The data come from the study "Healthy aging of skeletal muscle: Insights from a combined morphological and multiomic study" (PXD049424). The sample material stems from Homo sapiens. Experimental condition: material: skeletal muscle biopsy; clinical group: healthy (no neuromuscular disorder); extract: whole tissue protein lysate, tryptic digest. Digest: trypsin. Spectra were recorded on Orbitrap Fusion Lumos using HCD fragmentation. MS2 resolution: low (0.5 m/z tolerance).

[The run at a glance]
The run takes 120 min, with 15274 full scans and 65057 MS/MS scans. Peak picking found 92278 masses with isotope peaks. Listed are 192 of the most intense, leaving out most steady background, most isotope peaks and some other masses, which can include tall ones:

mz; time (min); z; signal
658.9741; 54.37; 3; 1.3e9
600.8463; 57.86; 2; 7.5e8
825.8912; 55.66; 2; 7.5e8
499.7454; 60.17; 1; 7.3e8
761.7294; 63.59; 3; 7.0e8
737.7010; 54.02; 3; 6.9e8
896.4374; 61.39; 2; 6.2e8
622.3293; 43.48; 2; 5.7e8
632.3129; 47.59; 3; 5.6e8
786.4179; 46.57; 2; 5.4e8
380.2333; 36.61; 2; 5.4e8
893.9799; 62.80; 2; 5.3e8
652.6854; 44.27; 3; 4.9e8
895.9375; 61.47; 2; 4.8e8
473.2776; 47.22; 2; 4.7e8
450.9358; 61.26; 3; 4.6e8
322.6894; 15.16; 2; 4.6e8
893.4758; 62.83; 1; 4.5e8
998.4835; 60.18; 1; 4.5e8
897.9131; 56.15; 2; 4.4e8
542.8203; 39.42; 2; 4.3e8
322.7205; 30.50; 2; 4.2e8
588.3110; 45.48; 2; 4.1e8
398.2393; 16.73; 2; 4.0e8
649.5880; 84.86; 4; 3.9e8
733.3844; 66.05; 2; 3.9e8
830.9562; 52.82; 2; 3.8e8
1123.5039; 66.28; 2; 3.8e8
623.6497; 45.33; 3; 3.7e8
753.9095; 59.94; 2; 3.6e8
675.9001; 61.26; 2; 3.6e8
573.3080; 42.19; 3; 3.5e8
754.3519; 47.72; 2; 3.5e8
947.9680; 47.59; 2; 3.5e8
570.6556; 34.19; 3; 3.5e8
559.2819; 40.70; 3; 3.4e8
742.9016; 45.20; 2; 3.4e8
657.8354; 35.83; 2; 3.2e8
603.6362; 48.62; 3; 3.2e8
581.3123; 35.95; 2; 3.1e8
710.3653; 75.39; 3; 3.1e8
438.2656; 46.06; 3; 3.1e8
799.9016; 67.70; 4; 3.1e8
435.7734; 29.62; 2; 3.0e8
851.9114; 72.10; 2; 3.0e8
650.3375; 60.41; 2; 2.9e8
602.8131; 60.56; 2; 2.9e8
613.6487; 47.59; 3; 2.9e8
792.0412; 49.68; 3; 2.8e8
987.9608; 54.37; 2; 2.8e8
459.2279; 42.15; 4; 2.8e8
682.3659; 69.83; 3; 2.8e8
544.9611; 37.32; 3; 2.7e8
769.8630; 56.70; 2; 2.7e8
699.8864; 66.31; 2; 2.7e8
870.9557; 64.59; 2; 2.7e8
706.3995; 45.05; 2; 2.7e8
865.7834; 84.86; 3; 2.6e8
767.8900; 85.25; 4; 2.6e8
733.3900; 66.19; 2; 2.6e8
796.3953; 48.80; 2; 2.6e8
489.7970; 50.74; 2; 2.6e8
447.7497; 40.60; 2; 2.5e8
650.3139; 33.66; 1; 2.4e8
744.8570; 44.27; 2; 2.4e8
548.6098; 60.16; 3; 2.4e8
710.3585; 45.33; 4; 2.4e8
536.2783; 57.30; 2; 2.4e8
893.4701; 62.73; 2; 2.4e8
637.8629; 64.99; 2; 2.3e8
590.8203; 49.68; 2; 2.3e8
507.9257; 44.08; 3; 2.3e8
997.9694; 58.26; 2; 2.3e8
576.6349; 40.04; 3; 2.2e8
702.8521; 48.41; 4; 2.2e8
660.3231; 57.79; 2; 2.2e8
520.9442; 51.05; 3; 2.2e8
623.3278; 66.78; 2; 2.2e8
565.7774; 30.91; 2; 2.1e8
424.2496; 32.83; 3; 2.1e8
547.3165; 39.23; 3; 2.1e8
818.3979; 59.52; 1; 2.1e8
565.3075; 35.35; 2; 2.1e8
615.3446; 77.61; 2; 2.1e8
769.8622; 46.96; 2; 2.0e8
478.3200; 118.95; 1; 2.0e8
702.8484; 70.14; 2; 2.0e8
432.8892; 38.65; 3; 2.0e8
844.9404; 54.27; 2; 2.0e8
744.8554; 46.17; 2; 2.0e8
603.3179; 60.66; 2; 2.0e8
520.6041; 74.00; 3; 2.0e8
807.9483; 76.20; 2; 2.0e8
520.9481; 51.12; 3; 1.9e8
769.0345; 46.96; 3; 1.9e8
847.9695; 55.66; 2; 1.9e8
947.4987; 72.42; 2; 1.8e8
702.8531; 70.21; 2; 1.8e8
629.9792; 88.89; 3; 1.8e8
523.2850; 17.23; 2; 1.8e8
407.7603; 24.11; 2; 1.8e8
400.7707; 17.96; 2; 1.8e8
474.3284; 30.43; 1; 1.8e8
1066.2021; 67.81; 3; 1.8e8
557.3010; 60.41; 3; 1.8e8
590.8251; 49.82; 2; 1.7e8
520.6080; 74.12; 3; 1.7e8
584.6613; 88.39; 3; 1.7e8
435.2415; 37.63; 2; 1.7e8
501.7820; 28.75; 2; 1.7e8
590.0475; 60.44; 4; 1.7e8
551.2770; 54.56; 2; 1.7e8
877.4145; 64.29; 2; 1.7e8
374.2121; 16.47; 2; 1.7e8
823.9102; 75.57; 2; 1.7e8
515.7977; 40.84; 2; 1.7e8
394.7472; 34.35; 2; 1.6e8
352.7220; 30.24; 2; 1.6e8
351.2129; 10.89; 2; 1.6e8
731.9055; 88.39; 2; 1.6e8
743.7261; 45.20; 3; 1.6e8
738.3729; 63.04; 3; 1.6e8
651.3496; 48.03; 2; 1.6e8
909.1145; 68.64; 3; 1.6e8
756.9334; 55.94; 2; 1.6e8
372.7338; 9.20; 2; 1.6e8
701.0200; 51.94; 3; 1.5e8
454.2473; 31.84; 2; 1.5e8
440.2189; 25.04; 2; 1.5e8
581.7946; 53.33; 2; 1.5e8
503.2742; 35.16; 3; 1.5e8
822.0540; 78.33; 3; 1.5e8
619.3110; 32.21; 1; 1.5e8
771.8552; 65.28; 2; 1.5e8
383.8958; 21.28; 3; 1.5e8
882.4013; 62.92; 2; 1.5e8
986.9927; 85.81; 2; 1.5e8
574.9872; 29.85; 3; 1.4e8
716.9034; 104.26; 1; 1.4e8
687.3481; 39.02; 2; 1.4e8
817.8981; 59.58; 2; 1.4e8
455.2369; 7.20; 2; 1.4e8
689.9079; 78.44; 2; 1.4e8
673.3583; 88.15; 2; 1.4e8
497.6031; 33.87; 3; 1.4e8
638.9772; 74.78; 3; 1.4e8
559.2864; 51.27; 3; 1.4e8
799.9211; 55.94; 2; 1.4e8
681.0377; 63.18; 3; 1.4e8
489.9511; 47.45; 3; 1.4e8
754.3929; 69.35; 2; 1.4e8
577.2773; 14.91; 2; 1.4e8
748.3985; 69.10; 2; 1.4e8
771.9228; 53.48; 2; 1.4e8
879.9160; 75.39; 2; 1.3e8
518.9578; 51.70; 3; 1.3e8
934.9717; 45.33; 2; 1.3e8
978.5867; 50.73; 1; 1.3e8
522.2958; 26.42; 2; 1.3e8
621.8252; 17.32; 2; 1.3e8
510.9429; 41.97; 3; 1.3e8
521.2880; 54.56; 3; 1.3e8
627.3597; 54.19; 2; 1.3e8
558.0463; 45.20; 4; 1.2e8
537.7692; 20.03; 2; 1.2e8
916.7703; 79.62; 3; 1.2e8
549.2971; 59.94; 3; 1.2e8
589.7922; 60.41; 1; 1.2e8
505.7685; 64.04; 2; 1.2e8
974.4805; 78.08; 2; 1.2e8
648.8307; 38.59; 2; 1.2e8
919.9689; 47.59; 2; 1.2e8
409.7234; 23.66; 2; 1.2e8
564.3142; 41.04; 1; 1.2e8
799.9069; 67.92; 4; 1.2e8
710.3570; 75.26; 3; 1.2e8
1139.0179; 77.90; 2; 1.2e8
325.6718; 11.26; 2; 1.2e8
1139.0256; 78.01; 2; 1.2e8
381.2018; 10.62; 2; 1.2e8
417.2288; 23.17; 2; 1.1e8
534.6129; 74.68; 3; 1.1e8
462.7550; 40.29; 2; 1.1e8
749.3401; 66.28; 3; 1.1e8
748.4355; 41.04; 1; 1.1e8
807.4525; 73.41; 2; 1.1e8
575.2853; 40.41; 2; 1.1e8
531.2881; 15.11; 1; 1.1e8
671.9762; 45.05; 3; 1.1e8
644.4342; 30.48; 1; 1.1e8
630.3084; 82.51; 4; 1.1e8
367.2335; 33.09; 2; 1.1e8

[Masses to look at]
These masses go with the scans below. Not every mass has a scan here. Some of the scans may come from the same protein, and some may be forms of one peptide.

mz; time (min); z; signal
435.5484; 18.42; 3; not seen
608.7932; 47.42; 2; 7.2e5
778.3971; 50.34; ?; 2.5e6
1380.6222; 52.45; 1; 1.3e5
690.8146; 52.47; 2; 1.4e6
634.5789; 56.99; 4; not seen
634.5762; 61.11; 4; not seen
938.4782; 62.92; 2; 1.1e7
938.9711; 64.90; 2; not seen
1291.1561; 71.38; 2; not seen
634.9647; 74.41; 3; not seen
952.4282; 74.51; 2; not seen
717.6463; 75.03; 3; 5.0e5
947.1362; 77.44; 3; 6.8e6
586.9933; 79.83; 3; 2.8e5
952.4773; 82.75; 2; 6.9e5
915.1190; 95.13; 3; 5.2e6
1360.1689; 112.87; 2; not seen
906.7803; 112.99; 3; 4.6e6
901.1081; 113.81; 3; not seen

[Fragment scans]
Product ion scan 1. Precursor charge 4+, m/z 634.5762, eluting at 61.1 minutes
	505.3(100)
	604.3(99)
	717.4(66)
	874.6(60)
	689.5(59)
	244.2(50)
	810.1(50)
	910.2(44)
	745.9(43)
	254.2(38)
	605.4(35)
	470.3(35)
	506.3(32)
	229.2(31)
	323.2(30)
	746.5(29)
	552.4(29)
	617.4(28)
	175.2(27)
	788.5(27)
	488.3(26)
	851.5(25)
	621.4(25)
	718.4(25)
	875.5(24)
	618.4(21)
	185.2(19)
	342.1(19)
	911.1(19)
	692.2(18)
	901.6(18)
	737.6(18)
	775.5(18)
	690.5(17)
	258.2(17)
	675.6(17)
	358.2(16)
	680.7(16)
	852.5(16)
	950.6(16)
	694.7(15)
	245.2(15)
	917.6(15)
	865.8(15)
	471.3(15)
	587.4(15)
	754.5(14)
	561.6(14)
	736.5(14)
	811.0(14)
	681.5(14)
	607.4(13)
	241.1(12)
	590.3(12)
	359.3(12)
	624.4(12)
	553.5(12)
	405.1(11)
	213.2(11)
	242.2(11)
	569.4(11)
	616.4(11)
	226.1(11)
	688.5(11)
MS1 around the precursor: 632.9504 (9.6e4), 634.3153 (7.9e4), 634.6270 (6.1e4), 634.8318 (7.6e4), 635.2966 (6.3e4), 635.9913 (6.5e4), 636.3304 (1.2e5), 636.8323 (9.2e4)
Possible sequences:
1. NNIDKLEGDHQLIQEALVFD[Dehydrated]NK (prob. 35%)
2. another sequence or form (prob. 65%)
Source protein: Alpha-actinin-2 (ACTN2, P35609), if the peptide is right
Annotation: {"229.2": "b2", "244.2": "y2-NH3", "342.1": "b3", "358.2": "y3", "488.3": "y4-NH3", "505.3": "y4", "506.3": "y4+i", "604.3": "y5", "605.4": "y5+i", "689.5": "b12(2+)", "717.4": "y6", "718.4": "y6+i", "745.9": "b13(2+)", "788.5": "y7", "810.1": "b14(2+)", "874.6": "b15(2+)", "910.2": "b16(2+)", "917.6": "y8"}

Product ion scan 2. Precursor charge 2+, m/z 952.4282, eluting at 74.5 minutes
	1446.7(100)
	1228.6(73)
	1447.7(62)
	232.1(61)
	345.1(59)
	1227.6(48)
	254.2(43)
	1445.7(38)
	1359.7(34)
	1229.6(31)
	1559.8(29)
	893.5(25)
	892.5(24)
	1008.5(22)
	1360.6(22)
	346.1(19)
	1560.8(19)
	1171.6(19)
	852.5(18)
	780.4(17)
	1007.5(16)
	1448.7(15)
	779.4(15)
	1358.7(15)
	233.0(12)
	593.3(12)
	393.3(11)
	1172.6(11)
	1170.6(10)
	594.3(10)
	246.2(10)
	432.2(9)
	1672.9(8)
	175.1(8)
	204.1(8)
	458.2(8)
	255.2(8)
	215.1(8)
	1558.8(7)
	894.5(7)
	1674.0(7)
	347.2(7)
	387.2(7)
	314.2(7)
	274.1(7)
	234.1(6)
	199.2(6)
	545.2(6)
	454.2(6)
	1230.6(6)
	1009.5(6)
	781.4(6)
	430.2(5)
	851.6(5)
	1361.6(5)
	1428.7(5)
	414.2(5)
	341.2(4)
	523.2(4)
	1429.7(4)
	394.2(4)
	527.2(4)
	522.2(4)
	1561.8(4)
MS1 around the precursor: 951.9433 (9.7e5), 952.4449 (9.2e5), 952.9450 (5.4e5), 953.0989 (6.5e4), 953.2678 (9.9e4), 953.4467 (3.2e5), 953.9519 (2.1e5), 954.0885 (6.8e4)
Possible sequences: none found

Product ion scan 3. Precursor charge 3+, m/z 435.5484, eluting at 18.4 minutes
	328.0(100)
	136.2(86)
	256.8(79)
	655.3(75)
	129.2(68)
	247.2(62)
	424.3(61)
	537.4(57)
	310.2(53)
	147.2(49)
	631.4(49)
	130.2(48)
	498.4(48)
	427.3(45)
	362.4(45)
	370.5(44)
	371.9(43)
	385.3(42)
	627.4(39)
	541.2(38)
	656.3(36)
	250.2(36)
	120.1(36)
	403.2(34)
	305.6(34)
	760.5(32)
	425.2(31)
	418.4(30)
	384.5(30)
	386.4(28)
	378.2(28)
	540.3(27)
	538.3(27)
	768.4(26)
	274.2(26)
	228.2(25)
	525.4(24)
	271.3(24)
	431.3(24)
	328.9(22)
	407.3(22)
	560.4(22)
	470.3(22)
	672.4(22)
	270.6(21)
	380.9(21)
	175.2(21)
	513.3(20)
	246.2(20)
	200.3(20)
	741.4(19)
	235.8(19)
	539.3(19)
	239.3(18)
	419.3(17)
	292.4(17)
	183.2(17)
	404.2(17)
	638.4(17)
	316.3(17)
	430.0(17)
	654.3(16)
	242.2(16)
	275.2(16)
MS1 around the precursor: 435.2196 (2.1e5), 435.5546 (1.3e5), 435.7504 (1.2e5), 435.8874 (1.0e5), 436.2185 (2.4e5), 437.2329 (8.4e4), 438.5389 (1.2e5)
Possible sequences:
1. [Gln->pyro-Glu]-QYEHNIINYK (prob. 99%)
Source protein: Alpha-actinin-2 (ACTN2, P35609)
Annotation: {"136.2": "imm. Y", "147.2": "y1", "247.2": "a2", "271.3": "b4(2+)", "310.2": "y2", "407.3": "y3-NH3", "424.3": "y3", "498.4": "b8(2+)", "513.3": "a4", "537.4": "y4", "538.3": "y4+i", "541.2": "b4", "655.3": "b5", "656.3": "b5+i", "768.4": "b6"}

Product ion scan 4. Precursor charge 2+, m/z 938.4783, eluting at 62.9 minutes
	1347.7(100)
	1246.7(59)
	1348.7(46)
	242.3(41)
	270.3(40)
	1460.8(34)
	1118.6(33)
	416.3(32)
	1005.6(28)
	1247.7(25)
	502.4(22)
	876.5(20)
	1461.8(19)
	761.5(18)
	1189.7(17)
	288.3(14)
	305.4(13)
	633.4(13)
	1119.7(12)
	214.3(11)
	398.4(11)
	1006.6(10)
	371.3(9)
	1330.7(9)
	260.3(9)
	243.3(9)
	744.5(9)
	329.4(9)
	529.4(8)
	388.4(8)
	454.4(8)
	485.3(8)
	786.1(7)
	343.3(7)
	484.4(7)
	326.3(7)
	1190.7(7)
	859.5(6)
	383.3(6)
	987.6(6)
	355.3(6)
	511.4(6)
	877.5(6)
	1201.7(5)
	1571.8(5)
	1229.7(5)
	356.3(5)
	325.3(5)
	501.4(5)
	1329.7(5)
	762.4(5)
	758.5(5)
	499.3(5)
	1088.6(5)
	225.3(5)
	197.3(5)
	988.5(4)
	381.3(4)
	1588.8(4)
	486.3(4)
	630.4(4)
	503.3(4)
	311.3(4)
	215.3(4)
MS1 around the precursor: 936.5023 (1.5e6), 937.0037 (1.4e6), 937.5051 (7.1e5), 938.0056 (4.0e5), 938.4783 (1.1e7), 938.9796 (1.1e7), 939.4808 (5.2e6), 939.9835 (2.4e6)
Possible sequences:
1. SSIQITGALEDQMNQLK (prob. 99%)
Source protein: Alpha-actinin-2 (ACTN2, P35609)
Annotation: {"242.3": "y2-H2O", "260.3": "y2", "270.3": "b3-H2O", "288.3": "b3", "371.3": "y3-NH3", "388.4": "y3", "398.4": "b4-H2O", "416.3": "b4", "484.4": "y4-H2O", "485.3": "y4-NH3", "501.4": "a5", "502.4": "y4", "511.4": "b5-H2O", "529.4": "b5", "630.4": "b6", "633.4": "y5", "744.5": "y6-NH3", "758.5": "b8", "761.5": "y6", "762.4": "y6+i", "859.5": "y7-NH3", "876.5": "y7", "877.5": "y7+i", "987.6": "y8-H2O", "1005.6": "y8", "1006.6": "y8+i", "1118.6": "y9", "1119.7": "y9+i", "1189.7": "y10", "1190.7": "y10+i", "1229.7": "y11-NH3", "1246.7": "y11", "1247.7": "y11+i", "1329.7": "y12-H2O", "1330.7": "y12-NH3", "1347.7": "y12", "1348.7": "y12+i", "1460.8": "y13", "1461.8": "y13+i", "1571.8": "y14-NH3"}

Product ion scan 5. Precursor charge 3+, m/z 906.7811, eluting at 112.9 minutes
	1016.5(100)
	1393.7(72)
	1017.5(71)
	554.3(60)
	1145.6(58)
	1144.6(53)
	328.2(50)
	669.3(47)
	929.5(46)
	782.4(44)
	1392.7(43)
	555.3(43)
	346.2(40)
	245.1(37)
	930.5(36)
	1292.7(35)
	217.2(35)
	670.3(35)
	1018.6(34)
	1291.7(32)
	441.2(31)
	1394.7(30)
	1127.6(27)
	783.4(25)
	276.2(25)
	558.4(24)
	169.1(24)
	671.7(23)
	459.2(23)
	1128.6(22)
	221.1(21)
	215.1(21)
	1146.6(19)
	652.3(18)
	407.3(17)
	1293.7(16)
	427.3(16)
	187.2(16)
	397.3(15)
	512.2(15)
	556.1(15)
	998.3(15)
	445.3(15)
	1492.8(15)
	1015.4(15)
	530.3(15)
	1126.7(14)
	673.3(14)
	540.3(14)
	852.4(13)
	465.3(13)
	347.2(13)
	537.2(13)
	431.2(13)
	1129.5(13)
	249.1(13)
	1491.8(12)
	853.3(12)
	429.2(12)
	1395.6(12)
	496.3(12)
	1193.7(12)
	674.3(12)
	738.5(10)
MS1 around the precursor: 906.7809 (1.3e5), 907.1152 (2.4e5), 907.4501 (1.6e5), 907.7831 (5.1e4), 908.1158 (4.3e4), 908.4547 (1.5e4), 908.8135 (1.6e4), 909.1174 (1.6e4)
Possible sequences:
1. IMTLVDPNGQGTVTFQSFIDFMTR (prob. 99%)
Source protein: Alpha-actinin-2 (ACTN2, P35609)
Annotation: {"217.2": "a2", "245.1": "b2", "276.2": "y2", "328.2": "b3-H2O", "346.2": "b3", "407.3": "y3", "459.2": "b4", "465.3": "y7(2+)", "530.3": "a5", "537.2": "y4-NH3", "540.3": "b5-H2O", "554.3": "y4", "558.4": "b5", "652.3": "y5-NH3", "669.3": "y5", "673.3": "b6", "782.4": "y6", "783.4": "y6+i", "852.4": "b16(2+)", "929.5": "y7", "1016.5": "y8", "1017.5": "y8+i", "1127.6": "y9-NH3", "1128.6": "y9-NH3+i", "1144.6": "y9", "1291.7": "y10", "1392.7": "y11", "1491.8": "y12"}

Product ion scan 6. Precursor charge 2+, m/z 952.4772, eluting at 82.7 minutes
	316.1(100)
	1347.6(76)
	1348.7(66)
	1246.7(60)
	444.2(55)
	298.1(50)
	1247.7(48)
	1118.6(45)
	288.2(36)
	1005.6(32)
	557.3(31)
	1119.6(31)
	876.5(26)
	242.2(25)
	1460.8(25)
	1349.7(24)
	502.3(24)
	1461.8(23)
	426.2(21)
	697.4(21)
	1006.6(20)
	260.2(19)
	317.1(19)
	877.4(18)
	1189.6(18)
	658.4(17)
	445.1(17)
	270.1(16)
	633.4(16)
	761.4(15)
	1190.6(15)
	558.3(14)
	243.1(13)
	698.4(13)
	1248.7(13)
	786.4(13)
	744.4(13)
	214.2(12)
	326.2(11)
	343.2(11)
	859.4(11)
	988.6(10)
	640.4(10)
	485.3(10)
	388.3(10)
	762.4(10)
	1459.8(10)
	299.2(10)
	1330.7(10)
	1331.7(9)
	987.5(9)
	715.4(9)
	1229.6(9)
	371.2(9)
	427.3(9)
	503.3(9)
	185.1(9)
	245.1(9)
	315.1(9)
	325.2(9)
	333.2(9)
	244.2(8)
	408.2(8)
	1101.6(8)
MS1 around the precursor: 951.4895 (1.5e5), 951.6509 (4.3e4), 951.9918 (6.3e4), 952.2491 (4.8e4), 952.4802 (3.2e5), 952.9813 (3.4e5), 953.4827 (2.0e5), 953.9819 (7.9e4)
Against scan 4, this peptide measures about 28.00 Da heavier. Shared peaks include scan 4's y6, y7, y8, y9, y10, y11, y12 and y13. Moved by the same mass: scan 4's b3 to 316.1, b4 to 444.2, b5 to 557.3, b6 to 658.4, b8 to 786.4.
Possible sequences:
1. [Formyl]-SSIQITGALEDQMNQLK (prob. 85%)
2. another sequence or form (prob. 15%)
Source protein: Alpha-actinin-2 (ACTN2, P35609)
Annotation: {"185.1": "b2-H2O", "242.2": "y2-H2O", "260.2": "y2", "288.2": "a3", "298.1": "b3-H2O", "316.1": "b3", "371.2": "y3-NH3", "388.3": "y3", "426.2": "b4-H2O", "444.2": "b4", "445.1": "b4+i", "485.3": "y4-NH3", "502.3": "y4", "503.3": "y4+i", "557.3": "b5", "558.3": "b5+i", "633.4": "y5", "640.4": "b6-H2O", "658.4": "b6", "697.4": "b7-H2O", "715.4": "b7", "744.4": "y6-NH3", "761.4": "y6", "786.4": "b8", "859.4": "y7-NH3", "876.5": "y7", "877.4": "y7+i", "987.5": "y8-H2O", "1005.6": "y8", "1006.6": "y8+i", "1101.6": "y9-NH3", "1118.6": "y9", "1119.6": "y9+i", "1189.6": "y10", "1190.6": "y10+i", "1229.6": "y11-NH3", "1246.7": "y11", "1247.7": "y11+i", "1347.6": "y12", "1348.7": "y12+i", "1460.8": "y13", "1461.8": "y13+i"}

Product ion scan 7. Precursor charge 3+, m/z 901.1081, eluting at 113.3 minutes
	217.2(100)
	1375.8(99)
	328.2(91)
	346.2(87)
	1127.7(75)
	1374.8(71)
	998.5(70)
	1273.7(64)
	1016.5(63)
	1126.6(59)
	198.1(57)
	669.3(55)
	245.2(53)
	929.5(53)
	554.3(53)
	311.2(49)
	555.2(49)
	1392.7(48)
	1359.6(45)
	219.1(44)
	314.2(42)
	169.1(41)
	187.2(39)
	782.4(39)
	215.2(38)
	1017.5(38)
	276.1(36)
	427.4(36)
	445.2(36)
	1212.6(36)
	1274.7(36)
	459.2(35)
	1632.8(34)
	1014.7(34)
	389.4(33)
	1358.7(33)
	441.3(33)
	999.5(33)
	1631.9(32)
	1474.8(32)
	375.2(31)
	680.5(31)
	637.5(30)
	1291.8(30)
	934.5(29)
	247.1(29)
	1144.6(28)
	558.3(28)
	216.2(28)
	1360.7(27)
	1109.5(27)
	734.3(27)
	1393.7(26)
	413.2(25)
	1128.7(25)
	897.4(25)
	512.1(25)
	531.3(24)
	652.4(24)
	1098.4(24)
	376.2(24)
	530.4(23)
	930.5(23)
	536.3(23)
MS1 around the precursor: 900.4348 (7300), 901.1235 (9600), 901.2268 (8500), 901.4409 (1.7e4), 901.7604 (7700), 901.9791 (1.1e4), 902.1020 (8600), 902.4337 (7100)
Possible sequences: unassigned

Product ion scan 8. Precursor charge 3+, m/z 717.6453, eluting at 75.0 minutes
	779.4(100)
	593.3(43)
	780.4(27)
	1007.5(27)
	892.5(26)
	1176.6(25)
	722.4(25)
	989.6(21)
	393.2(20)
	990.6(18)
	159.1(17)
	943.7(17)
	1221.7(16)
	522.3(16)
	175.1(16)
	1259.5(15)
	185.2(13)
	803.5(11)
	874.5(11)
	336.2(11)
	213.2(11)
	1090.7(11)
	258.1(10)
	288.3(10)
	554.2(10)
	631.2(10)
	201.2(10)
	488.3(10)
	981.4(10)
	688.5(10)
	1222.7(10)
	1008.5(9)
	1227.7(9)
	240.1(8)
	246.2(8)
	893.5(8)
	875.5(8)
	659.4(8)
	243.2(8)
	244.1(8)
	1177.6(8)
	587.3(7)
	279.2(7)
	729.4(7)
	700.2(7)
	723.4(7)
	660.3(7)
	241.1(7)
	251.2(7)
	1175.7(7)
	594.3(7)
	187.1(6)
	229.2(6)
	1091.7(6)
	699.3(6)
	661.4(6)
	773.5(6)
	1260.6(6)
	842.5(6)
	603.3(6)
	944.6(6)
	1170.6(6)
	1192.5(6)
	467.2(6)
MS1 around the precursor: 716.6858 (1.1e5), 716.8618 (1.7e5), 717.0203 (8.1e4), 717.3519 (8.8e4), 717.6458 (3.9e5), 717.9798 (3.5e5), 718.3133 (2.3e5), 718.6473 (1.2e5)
Possible sequences:
1. AC[Glutathione]LISMGYDLGEAEFAR (prob. 65%)
2. another sequence or form (prob. 35%)
Source protein: Alpha-actinin-2 (ACTN2, P35609), if the peptide is right
Annotation: {"175.1": "y1", "229.2": "y2-NH3", "246.2": "y2", "393.2": "y3", "522.3": "y4", "593.3": "y5", "594.3": "y5+i", "722.4": "y6", "779.4": "y7", "780.4": "y7+i", "874.5": "y8-H2O", "892.5": "y8", "893.5": "y8+i", "981.4": "b7", "1007.5": "y9", "1008.5": "y9+i", "1170.6": "y10", "1227.7": "y11", "1259.5": "b9", "1260.6": "b9+i"}

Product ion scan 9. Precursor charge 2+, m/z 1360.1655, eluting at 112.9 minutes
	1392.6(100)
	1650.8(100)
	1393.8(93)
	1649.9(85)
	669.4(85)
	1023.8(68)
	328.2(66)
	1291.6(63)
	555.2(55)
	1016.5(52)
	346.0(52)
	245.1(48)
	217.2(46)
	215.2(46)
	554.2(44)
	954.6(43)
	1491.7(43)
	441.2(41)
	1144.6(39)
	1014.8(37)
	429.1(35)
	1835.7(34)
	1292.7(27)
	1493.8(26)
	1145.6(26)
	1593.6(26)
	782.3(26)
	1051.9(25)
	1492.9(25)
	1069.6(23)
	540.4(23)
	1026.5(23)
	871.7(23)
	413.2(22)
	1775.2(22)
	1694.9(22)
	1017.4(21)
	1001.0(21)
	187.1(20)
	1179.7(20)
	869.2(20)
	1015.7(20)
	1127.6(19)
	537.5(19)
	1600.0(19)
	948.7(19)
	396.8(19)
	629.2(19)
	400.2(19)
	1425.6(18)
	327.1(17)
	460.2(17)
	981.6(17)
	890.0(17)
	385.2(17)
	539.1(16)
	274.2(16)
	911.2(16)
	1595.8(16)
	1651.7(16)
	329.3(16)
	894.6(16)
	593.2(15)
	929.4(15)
Possible sequences:
1. IMTLVDPNGQGTVTFQSFIDFMTR as its M+1 isotope (prob. 75%)
2. IMTLVDPN[Deamidated]GQGTVTFQSFIDFMTR (prob. 5%)
3. another sequence or form (prob. 20%)
Source protein: Alpha-actinin-2 (ACTN2, P35609)
Annotation for the first candidate: {"217.2": "a2", "245.1": "b2", "328.2": "b3-H2O", "346.0": "b3", "441.2": "b4-H2O", "540.4": "b5-H2O", "554.2": "y4", "669.4": "y5", "782.3": "y6", "929.4": "y7", "1016.5": "y8", "1017.4": "y8+i", "1023.8": "y18(2+)", "1069.6": "b10", "1127.6": "y9-NH3", "1144.6": "y9", "1145.6": "y9+i", "1291.6": "y10", "1292.7": "y10+i", "1392.6": "y11", "1393.8": "y11+i", "1491.7": "y12", "1492.9": "y12+i", "1649.9": "y14", "1650.8": "y14+i"}

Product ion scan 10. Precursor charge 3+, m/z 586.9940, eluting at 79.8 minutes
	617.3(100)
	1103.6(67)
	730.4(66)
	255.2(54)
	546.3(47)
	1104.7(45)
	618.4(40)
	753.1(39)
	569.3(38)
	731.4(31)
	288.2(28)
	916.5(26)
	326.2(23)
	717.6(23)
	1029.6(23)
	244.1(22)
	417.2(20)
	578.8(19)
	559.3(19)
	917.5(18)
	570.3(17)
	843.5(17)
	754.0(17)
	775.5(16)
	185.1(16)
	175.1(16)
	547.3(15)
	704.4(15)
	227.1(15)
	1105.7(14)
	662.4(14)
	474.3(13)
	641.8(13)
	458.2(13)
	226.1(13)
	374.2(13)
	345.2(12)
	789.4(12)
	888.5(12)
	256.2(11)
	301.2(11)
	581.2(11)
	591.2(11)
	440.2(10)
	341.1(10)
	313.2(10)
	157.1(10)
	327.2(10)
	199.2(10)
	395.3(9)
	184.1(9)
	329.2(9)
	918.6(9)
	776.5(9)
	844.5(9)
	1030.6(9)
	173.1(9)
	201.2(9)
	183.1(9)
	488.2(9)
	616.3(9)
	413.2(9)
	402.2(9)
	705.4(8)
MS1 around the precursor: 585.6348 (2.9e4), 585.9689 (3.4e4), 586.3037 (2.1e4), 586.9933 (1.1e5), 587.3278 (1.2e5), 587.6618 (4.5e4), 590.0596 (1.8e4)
Possible sequences:
1. [Formyl]-ILASDKPYILAEELR (prob. 85%)
2. another sequence or form (prob. 15%)
Source protein: Alpha-actinin-2 (ACTN2, P35609)
Annotation: {"157.1": "y1-H2O", "175.1": "y1", "227.1": "a2", "255.2": "b2", "288.2": "y2", "326.2": "b3", "413.2": "b4", "417.2": "y3", "546.3": "y4", "547.3": "y4+i", "581.2": "precursor-H2O(3+)", "616.3": "y10(2+)", "617.3": "y5", "618.4": "y5+i", "717.6": "y12(2+)", "730.4": "y6", "731.4": "y6+i", "753.1": "y13(2+)", "843.5": "y7", "844.5": "y7+i", "916.5": "b8", "917.5": "b8+i", "1029.6": "b9", "1030.6": "b9+i", "1103.6": "y9", "1104.7": "y9+i"}

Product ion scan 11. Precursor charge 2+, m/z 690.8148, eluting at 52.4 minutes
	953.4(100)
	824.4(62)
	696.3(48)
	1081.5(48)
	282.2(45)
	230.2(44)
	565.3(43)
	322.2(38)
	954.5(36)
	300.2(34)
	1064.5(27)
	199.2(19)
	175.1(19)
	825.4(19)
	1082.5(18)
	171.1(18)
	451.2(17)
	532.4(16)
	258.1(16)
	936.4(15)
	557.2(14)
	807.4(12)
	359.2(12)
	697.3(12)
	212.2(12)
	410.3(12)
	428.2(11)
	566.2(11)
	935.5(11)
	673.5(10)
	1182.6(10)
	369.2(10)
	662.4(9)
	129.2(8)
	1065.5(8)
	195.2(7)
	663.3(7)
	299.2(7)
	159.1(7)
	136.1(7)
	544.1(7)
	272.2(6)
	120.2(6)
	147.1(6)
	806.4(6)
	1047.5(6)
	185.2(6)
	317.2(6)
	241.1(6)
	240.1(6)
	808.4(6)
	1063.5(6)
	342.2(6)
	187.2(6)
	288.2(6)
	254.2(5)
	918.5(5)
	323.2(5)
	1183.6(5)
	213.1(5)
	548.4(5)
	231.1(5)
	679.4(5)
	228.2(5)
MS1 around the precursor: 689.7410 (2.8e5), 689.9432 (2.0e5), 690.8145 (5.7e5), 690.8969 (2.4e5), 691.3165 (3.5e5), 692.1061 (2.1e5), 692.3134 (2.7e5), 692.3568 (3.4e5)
Possible sequences:
1. [Formyl]-GITQEQMNEFR (prob. 90%)
Source protein: Alpha-actinin-2 (ACTN2, P35609)
Annotation: {"120.2": "imm. F", "171.1": "a2", "175.1": "y1", "199.2": "b2", "272.2": "a3", "282.2": "b3-H2O", "300.2": "b3", "322.2": "y2", "410.3": "b4-H2O", "428.2": "b4", "451.2": "y3", "532.4": "y8-H2O(2+)", "548.4": "y4-NH3", "557.2": "b5", "565.3": "y4", "566.2": "y4+i", "679.4": "y5-NH3", "696.3": "y5", "697.3": "y5+i", "806.4": "y6-H2O", "807.4": "y6-NH3", "808.4": "y6-NH3+i", "824.4": "y6", "825.4": "y6+i", "935.5": "y7-H2O", "936.4": "y7-NH3", "953.4": "y7", "954.5": "y7+i", "1063.5": "y8-H2O", "1064.5": "y8-NH3", "1065.5": "y8-NH3+i", "1081.5": "y8", "1082.5": "y8+i", "1182.6": "y9", "1183.6": "y9+i"}

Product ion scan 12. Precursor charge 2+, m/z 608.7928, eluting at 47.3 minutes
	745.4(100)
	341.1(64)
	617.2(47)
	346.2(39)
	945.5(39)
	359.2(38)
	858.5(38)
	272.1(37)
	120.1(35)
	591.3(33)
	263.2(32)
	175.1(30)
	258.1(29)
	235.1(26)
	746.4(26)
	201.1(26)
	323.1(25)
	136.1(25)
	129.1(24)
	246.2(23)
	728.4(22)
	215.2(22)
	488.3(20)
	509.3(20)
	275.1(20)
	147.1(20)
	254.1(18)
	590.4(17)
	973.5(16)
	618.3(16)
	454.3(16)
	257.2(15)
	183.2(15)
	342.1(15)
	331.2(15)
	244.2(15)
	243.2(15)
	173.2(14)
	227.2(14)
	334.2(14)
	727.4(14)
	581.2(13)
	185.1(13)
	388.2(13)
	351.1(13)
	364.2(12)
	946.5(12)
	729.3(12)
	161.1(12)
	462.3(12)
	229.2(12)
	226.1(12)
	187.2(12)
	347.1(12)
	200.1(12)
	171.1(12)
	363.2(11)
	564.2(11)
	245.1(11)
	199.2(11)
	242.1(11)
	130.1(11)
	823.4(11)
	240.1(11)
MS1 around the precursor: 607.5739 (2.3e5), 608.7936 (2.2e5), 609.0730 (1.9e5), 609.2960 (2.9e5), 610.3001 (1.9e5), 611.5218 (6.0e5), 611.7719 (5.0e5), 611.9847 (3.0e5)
Possible sequences:
1. [Formyl]-DQSLQEELAR (prob. 80%)
2. another sequence or form (prob. 20%)
Source protein: Alpha-actinin-2 (ACTN2, P35609), if the peptide is right
Annotation: {"175.1": "y1", "229.2": "y2-NH3", "244.2": "a2", "246.2": "y2", "254.1": "b2-H2O", "272.1": "b2", "331.2": "a3", "341.1": "b3-H2O", "359.2": "b3", "454.3": "b4-H2O", "488.3": "y4", "617.2": "y5", "618.3": "y5+i", "727.4": "y6-H2O", "728.4": "y6-NH3", "745.4": "y6", "746.4": "y6+i", "858.5": "y7", "945.5": "y8", "946.5": "y8+i"}

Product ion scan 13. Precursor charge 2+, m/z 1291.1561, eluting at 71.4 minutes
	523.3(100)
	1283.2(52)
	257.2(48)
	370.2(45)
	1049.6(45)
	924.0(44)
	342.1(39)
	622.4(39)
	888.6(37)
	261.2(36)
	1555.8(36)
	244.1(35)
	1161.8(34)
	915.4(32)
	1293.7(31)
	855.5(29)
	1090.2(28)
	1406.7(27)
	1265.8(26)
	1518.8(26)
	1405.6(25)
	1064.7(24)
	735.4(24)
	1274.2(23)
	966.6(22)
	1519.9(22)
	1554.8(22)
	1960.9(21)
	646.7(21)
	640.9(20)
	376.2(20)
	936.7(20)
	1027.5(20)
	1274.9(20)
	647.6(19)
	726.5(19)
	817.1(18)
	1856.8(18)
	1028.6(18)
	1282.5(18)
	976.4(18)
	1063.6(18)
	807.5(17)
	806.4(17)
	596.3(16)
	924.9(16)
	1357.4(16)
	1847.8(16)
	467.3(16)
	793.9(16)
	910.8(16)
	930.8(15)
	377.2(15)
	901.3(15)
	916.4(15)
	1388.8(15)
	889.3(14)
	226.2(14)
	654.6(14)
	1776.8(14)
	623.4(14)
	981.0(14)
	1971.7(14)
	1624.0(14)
Possible sequences:
1. [Formyl]-NNIDKLEGDHQLIQEALVFDNK (prob. 70%)
2. another sequence or form (prob. 30%)
Source protein: Alpha-actinin-2 (ACTN2, P35609), if the peptide is right
Annotation: {"244.1": "y2-NH3", "257.2": "b2", "261.2": "y2", "342.1": "a3", "370.2": "b3", "376.2": "y3", "467.3": "b4-H2O", "523.3": "y4", "596.3": "b5-NH3", "622.4": "y5", "623.4": "y5+i", "726.5": "b6", "735.4": "y6", "806.4": "y7", "855.5": "b7", "888.6": "b15(2+)", "924.0": "b16(2+)", "1027.5": "b9", "1063.6": "y9", "1388.8": "b12-NH3", "1405.6": "b12", "1406.7": "b12+i", "1518.8": "b13", "1519.9": "b13+i", "1554.8": "y13"}

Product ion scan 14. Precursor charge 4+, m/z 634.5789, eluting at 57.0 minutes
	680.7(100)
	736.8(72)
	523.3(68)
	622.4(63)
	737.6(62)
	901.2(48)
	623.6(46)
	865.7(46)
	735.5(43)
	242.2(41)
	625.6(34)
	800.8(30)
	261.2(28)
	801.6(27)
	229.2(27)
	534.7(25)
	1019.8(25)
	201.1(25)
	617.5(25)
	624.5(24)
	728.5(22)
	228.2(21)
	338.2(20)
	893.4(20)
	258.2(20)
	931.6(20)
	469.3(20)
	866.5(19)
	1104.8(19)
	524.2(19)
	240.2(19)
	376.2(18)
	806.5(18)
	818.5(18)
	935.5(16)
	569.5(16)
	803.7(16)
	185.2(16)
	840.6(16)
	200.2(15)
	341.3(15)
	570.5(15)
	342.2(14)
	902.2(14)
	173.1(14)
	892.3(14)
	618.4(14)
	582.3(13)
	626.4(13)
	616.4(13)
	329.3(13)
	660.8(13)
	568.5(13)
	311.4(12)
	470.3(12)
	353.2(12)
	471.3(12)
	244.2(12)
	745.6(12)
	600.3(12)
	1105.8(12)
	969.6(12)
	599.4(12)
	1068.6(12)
Possible sequences: no confident match

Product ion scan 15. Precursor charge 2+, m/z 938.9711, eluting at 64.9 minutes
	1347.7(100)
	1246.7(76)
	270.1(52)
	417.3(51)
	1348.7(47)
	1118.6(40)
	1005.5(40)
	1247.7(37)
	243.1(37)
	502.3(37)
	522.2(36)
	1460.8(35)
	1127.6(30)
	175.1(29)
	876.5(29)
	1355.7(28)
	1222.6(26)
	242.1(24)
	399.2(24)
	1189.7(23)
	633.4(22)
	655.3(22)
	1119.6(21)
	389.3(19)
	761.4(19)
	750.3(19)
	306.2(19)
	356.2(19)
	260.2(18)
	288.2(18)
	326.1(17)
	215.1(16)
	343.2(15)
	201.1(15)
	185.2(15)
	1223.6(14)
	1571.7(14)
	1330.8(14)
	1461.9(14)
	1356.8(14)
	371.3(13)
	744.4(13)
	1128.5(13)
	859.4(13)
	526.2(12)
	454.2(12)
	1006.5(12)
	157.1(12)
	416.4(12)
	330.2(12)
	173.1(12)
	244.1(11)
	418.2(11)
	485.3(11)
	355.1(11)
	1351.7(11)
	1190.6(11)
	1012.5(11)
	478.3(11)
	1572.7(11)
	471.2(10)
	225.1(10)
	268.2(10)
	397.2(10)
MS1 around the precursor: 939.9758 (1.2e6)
Compared with scan 4, the neutral mass is about 0.99 Da heavier. Shared peaks include that scan's y6, y7, y8, y9, y10, y11, y12 and y13.
Possible sequences:
1. SSIQ[Deamidated]ITGALEDQMNQLK (prob. 98%)
Source protein: Alpha-actinin-2 (ACTN2, P35609)
Annotation: {"157.1": "b2-H2O", "175.1": "b2", "260.2": "a3 or y2", "288.2": "b3", "371.3": "y3-NH3", "389.3": "a4", "399.2": "b4-H2O", "417.3": "b4", "418.2": "b4+i", "485.3": "y4-NH3", "502.3": "y4", "633.4": "y5", "744.4": "y6-NH3", "761.4": "y6", "859.4": "y7-NH3", "876.5": "y7", "1005.5": "y8", "1006.5": "y8+i", "1118.6": "y9", "1119.6": "y9+i", "1189.7": "y10", "1190.6": "y10+i", "1246.7": "y11", "1247.7": "y11+i", "1347.7": "y12", "1348.7": "y12+i", "1460.8": "y13", "1461.9": "y13+i"}

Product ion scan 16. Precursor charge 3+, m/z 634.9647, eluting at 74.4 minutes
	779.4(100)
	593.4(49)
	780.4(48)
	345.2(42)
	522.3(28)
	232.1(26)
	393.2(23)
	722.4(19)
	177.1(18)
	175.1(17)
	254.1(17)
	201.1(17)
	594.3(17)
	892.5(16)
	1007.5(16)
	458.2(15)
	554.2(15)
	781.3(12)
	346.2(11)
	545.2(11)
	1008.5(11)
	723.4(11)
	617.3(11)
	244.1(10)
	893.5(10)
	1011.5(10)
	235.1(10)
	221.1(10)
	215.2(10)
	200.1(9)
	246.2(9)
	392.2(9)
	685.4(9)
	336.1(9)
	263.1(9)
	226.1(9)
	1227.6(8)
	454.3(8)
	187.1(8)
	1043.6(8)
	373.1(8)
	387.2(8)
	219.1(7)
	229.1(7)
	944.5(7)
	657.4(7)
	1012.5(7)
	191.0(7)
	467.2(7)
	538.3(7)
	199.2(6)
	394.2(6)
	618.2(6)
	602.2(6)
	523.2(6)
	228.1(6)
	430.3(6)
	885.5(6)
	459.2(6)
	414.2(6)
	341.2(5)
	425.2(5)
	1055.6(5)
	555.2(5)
Possible sequences:
1. AC[Carbamidomethyl]LISMGYDLGEAEFAR (prob. 99%)
Source protein: Alpha-actinin-2 (ACTN2, P35609)
Annotation: {"175.1": "y1", "228.1": "y2-H2O", "229.1": "y2-NH3", "232.1": "b2", "246.2": "y2", "345.2": "b3", "393.2": "y3", "394.2": "y3+i", "430.3": "a4", "458.2": "b4", "459.2": "b4+i", "522.3": "y4", "523.2": "y4+i", "545.2": "b5", "593.4": "y5", "594.3": "y5+i", "722.4": "y6", "779.4": "y7", "780.4": "y7+i", "892.5": "y8", "893.5": "y8+i", "1007.5": "y9", "1008.5": "y9+i", "1011.5": "b9", "1012.5": "b9+i", "1227.6": "y11"}

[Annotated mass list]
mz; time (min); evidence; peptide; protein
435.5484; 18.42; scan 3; [Gln->pyro-Glu]-QYEHNIINYK; ACTN2
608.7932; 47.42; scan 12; [Formyl]-DQSLQEELAR (uncertain); ACTN2, if the peptide is right
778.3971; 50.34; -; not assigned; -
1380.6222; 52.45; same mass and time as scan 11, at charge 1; [Formyl]-GITQEQMNEFR; ACTN2
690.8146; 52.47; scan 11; [Formyl]-GITQEQMNEFR; ACTN2
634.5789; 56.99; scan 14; not assigned; -
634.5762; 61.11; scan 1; NNIDKLEGDHQLIQEALVFD[Dehydrated]NK (only a guess); ACTN2, if the peptide is right
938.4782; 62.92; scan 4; SSIQITGALEDQMNQLK; ACTN2
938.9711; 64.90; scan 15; SSIQ[Deamidated]ITGALEDQMNQLK; ACTN2
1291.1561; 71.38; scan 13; [Formyl]-NNIDKLEGDHQLIQEALVFDNK (uncertain); ACTN2, if the peptide is right
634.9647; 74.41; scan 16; AC[Carbamidomethyl]LISMGYDLGEAEFAR; ACTN2
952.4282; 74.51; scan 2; not assigned; -
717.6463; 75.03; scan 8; AC[Glutathione]LISMGYDLGEAEFAR (uncertain); ACTN2, if the peptide is right
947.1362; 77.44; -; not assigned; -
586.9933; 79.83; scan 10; [Formyl]-ILASDKPYILAEELR; ACTN2
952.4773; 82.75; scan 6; [Formyl]-SSIQITGALEDQMNQLK; ACTN2
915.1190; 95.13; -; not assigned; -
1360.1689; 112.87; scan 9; IMTLVDPNGQGTVTFQSFIDFMTR as its M+1 isotope (modification uncertain); ACTN2
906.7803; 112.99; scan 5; IMTLVDPNGQGTVTFQSFIDFMTR; ACTN2
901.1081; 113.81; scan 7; not assigned; -

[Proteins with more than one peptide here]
- Scans 3, 4, 5, 6, 9, 10, 11, 15 and 16: 6 peptides of Alpha-actinin-2 (ACTN2, P35609). These scans cover residues 663-689, 749-759, 780-820 and 837-851 of its 894 residues. Scans 1, 8, 12 and 13 may belong here too.